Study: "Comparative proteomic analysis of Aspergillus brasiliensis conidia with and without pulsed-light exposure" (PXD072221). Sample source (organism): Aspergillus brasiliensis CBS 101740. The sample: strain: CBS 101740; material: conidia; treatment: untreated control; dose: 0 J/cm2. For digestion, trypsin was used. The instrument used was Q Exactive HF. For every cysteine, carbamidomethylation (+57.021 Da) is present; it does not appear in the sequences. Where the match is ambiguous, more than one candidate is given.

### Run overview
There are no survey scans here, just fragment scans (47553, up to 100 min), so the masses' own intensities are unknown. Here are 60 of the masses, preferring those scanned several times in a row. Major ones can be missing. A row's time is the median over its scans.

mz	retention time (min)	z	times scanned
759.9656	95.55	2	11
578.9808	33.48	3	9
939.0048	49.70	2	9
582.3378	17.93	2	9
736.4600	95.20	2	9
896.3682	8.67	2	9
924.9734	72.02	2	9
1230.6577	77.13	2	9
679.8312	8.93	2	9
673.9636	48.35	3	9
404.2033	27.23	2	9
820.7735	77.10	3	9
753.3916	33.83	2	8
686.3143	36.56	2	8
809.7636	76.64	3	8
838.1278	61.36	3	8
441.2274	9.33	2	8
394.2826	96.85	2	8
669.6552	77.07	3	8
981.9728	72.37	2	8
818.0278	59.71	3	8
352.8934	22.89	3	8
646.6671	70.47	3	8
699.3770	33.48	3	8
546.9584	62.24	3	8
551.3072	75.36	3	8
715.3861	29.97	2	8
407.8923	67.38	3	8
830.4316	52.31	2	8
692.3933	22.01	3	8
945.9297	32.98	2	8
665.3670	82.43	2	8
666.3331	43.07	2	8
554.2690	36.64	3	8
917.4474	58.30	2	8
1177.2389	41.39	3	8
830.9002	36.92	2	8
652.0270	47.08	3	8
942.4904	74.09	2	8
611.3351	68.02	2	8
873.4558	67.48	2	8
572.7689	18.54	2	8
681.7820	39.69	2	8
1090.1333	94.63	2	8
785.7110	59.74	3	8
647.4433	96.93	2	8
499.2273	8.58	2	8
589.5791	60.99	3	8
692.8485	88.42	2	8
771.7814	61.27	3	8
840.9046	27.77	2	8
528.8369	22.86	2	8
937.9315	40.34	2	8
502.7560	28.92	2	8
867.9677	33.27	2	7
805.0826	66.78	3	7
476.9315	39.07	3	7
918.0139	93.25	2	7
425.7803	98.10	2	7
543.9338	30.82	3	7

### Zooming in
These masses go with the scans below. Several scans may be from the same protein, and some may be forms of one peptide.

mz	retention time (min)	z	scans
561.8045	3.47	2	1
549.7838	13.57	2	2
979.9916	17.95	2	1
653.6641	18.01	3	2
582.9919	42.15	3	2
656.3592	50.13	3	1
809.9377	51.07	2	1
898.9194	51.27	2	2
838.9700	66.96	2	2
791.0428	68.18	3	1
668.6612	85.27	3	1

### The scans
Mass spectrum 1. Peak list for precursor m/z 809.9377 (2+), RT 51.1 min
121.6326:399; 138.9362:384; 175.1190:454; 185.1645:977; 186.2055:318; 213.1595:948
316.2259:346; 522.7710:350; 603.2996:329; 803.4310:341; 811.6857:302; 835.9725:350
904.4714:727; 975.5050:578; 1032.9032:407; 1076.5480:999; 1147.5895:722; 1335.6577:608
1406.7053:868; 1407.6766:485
What each peak is:
m/z 175.12: y1
m/z 603.30: y5
m/z 803.43: y7
m/z 904.47: y8
m/z 975.51: y9
m/z 1076.55: y10
m/z 1147.59: y11
m/z 1335.66: y13
m/z 1406.71: y14
m/z 213.16: b2
m/z 185.16: a2
Interpretation: VIASTATATSLEEAVR
Estimated confidence: almost certain
Protein: ATP-grasp domain-containing protein (ASPBRDRAFT_209585, A0A1L9UC21)

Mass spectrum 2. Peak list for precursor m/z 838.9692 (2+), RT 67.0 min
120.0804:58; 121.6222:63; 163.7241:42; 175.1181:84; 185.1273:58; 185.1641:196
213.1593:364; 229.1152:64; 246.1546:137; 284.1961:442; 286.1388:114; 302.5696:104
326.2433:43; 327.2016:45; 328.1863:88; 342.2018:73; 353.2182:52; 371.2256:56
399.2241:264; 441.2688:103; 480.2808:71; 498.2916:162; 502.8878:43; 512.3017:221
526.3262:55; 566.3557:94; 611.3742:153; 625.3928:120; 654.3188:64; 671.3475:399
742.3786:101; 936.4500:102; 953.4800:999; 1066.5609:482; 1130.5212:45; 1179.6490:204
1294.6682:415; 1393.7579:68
What each peak is:
m/z 175.12: y1
m/z 1066.56: y9
m/z 284.20: b3
m/z 611.37: b6
Interpretation: LGILVDEVSHTLQPR
Estimated confidence: less likely
Protein: Uncharacterized protein (ASPBRDRAFT_70836, A0A1L9V0S0), if the peptide is right

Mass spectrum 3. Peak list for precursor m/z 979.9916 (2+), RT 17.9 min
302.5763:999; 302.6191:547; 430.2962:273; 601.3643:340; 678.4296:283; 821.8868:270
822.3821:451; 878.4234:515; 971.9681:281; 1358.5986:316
What each peak is:
m/z 430.30: y4
m/z 601.36: y6
m/z 1358.60: b12
m/z 821.89: b15 2+
m/z 878.42: b16 2+
m/z 822.38: b15 2+ M+1
Interpretation: KVNSEGEVRDEDGNLIGK
Estimated confidence: about even
Protein: DUF6987 domain-containing protein (ASPBRDRAFT_130294, A0A1L9UDQ2), if the peptide is right

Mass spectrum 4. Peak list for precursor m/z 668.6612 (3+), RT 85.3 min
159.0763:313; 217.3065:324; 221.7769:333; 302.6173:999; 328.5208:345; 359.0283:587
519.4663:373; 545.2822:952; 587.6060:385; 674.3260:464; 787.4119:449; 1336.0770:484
What each peak is:
m/z 545.28: y4
m/z 674.33: y5
m/z 787.41: y6
Interpretation: MCSIVQQALDALEPICR
Estimated confidence: about even
Protein: DUF6987 domain-containing protein (ASPBRDRAFT_130294, A0A1L9UDQ2), if the peptide is right

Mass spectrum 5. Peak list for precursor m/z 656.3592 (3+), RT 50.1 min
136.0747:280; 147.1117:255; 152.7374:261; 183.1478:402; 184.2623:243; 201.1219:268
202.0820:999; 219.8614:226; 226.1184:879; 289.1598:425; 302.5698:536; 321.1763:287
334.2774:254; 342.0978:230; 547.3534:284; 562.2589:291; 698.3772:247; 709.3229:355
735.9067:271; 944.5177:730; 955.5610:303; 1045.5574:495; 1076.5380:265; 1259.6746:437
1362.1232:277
What each peak is:
m/z 147.11: y1
m/z 321.18: y3
m/z 547.35: y5
m/z 944.52: y8
m/z 1045.56: y9
m/z 1259.67: y11
m/z 202.08: b2
m/z 136.07: imm Y
Interpretation: SNAPQPITITPHYLISSK
Estimated confidence: highly likely
Protein: Actin-related protein 4 (ASPBRDRAFT_116277, A0A1L9UUU3)

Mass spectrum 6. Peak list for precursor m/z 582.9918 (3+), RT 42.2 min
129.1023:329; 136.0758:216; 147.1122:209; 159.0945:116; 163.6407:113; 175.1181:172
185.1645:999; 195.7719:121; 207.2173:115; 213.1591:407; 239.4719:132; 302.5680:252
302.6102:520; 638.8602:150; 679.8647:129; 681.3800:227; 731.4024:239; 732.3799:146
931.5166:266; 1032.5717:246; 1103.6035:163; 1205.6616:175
Relative to scan 1, the neutral mass is about 128.09 Da heavier. Recurring here: scan 1's b2. Shifted by that mass: scan 1's y5 to 731.40 (y6 here), y7 to 931.52 (y8 here), y8 to 1032.57 (y9 here), y9 to 1103.60 (y10 here).
What each peak is:
m/z 147.11: y1
m/z 731.40: y6
m/z 931.52: y8
m/z 1032.57: y9
m/z 1103.60: y10
m/z 732.38: y14 2+
m/z 213.16: b2
m/z 129.10: y1-H2O
m/z 679.86: y13-H2O 2+
m/z 185.16: a2
Interpretation: VIASTATATSLEEAVRK
Estimated confidence: highly likely
Protein: ATP-grasp domain-containing protein (ASPBRDRAFT_209585, A0A1L9UC21)

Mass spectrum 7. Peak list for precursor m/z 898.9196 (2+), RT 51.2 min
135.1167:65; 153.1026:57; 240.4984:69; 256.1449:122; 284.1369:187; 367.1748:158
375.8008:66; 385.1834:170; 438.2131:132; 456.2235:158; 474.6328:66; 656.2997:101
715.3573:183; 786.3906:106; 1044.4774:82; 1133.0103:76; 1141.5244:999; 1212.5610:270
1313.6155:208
What each peak is:
m/z 715.36: y7
m/z 786.39: y8
m/z 1044.48: y10
m/z 1141.52: y11
m/z 1212.56: y12
m/z 1313.62: y13
m/z 656.30: b6
m/z 385.18: y8-NH3 2+
m/z 256.14: internal-PW-CO
m/z 284.14: internal-PW
m/z 456.22: internal-PWTA
Interpretation: AEPWTAPEEAPSPMAGR
Estimated confidence: highly likely
Protein: DUF6987 domain-containing protein (ASPBRDRAFT_130294, A0A1L9UDQ2)

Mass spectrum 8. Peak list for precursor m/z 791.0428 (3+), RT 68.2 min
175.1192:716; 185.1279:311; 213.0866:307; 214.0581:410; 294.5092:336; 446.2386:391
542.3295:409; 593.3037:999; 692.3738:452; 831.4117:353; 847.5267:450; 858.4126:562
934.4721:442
What each peak is:
m/z 175.12: y1
m/z 446.24: y4
m/z 593.30: y5
m/z 692.37: y6
m/z 934.47: y8
m/z 858.41: b8
m/z 213.09: internal-PD
Interpretation: SSPGRPFEFPDGYNQVFGVDR
Estimated confidence: highly likely
Protein: Actin-related protein 4 (ASPBRDRAFT_116277, A0A1L9UUU3)

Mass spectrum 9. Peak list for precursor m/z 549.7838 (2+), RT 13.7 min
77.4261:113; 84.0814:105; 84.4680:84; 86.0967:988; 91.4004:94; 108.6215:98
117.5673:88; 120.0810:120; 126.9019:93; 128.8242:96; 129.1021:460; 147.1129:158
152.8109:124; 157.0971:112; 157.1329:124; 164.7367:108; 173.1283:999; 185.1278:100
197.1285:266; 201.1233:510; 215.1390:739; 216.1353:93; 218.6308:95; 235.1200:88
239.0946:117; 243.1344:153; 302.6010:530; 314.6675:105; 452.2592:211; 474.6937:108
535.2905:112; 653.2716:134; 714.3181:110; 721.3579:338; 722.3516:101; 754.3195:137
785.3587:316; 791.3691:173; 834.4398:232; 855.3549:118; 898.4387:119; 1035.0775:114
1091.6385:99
What each peak is:
m/z 147.11: y1
m/z 452.26: y4
m/z 714.32: y6
m/z 785.36: y7
m/z 898.44: y8
m/z 201.12: b2
m/z 129.10: y1-H2O
m/z 721.36: y7-CH4SO
m/z 834.44: y8-CH4SO
m/z 173.13: a2
m/z 84.08: imm K-NH3
m/z 86.10: imm L/I
Interpretation: SLIADM(ox)PHAK
Estimated confidence: almost certain
Protein: DUF6987 domain-containing protein (ASPBRDRAFT_130294, A0A1L9UDQ2)

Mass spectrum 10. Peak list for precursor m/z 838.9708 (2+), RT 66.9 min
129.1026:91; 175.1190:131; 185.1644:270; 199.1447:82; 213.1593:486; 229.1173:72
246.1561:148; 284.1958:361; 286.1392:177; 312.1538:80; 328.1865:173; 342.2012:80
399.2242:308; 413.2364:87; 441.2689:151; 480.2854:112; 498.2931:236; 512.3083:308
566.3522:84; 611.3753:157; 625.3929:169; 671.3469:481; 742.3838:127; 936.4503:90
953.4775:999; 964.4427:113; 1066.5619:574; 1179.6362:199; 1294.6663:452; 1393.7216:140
What each peak is:
m/z 175.12: y1
m/z 1066.56: y9
m/z 284.20: b3
m/z 611.38: b6
Interpretation: LGILVDEVSHTLQPR
Estimated confidence: about even
Protein: Uncharacterized protein (ASPBRDRAFT_70836, A0A1L9V0S0), if the peptide is right

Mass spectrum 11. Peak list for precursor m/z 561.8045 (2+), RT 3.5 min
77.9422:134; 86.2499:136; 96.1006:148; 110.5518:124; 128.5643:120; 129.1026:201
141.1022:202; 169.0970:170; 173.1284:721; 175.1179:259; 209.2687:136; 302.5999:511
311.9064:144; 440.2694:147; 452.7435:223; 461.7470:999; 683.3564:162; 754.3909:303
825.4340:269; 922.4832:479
What each peak is:
m/z 175.12: y1
m/z 440.27: y3
m/z 683.36: y5
m/z 754.39: y6
m/z 825.43: y7
m/z 922.48: y8
m/z 461.75: y8 2+
m/z 452.74: y8-H2O 2+
m/z 173.13: a2
m/z 141.10: internal-PA-CO
m/z 169.10: internal-PA
Interpretation: SLPAAQDHKR
Estimated confidence: almost certain
Protein: ATP-grasp domain-containing protein (ASPBRDRAFT_209585, A0A1L9UC21)

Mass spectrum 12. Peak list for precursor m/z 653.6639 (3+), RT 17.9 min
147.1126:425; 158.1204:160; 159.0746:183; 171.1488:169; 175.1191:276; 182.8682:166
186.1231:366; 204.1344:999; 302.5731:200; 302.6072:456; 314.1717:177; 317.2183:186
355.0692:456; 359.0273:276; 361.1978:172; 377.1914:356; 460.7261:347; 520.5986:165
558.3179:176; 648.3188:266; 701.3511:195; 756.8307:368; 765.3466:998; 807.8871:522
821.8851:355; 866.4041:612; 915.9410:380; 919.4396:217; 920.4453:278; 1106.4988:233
What each peak is:
m/z 147.11: y1
m/z 204.13: y2
m/z 317.22: y3
m/z 701.35: y13 2+
m/z 866.40: y16 2+
m/z 915.94: y17 2+
m/z 765.35: b14 2+
m/z 821.89: b15 2+
m/z 186.12: y2-H2O
m/z 756.83: b14-NH3 2+
Interpretation: KVNSEGEVRDEDGNLIGK
Estimated confidence: highly likely
Protein: DUF6987 domain-containing protein (ASPBRDRAFT_130294, A0A1L9UDQ2)

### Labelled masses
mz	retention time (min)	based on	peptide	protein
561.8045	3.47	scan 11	SLPAAQDHKR	ATP-grasp domain-containing protein (A0A1L9UC21)
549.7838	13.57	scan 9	SLIADM(ox)PHAK	DUF6987 domain-containing protein (A0A1L9UDQ2)
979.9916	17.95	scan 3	KVNSEGEVRDEDGNLIGK (uncertain)	DUF6987 domain-containing protein (A0A1L9UDQ2), if the peptide is right
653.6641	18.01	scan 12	KVNSEGEVRDEDGNLIGK	DUF6987 domain-containing protein (A0A1L9UDQ2)
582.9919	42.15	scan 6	VIASTATATSLEEAVRK	ATP-grasp domain-containing protein (A0A1L9UC21)
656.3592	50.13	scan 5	SNAPQPITITPHYLISSK	Actin-related protein 4 (A0A1L9UUU3)
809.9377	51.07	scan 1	VIASTATATSLEEAVR	ATP-grasp domain-containing protein (A0A1L9UC21)
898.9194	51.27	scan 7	AEPWTAPEEAPSPMAGR	DUF6987 domain-containing protein (A0A1L9UDQ2)
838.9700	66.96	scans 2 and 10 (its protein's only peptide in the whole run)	LGILVDEVSHTLQPR (uncertain)	Uncharacterized protein (A0A1L9V0S0), if the peptide is right (rests on one peptide)
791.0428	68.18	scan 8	SSPGRPFEFPDGYNQVFGVDR	Actin-related protein 4 (A0A1L9UUU3)
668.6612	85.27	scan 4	MCSIVQQALDALEPICR (uncertain)	DUF6987 domain-containing protein (A0A1L9UDQ2), if the peptide is right

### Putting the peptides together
- Scans 1, 6 and 11: 3 peptides of ATP-grasp domain-containing protein (ASPBRDRAFT_209585, A0A1L9UC21). These scans cover residues 215-224 and 389-405 of its 808 residues.
- Scans 5 and 8: 2 peptides of Actin-related protein 4 (ASPBRDRAFT_116277, A0A1L9UUU3). These scans cover residues 234-251 and 319-339 of its 472 residues.
- Scans 7, 9 and 12: 3 peptides of DUF6987 domain-containing protein (ASPBRDRAFT_130294, A0A1L9UDQ2). These scans cover residues 728-762 and 940-949 of its 1026 residues. Scans 3 and 4 may belong here too.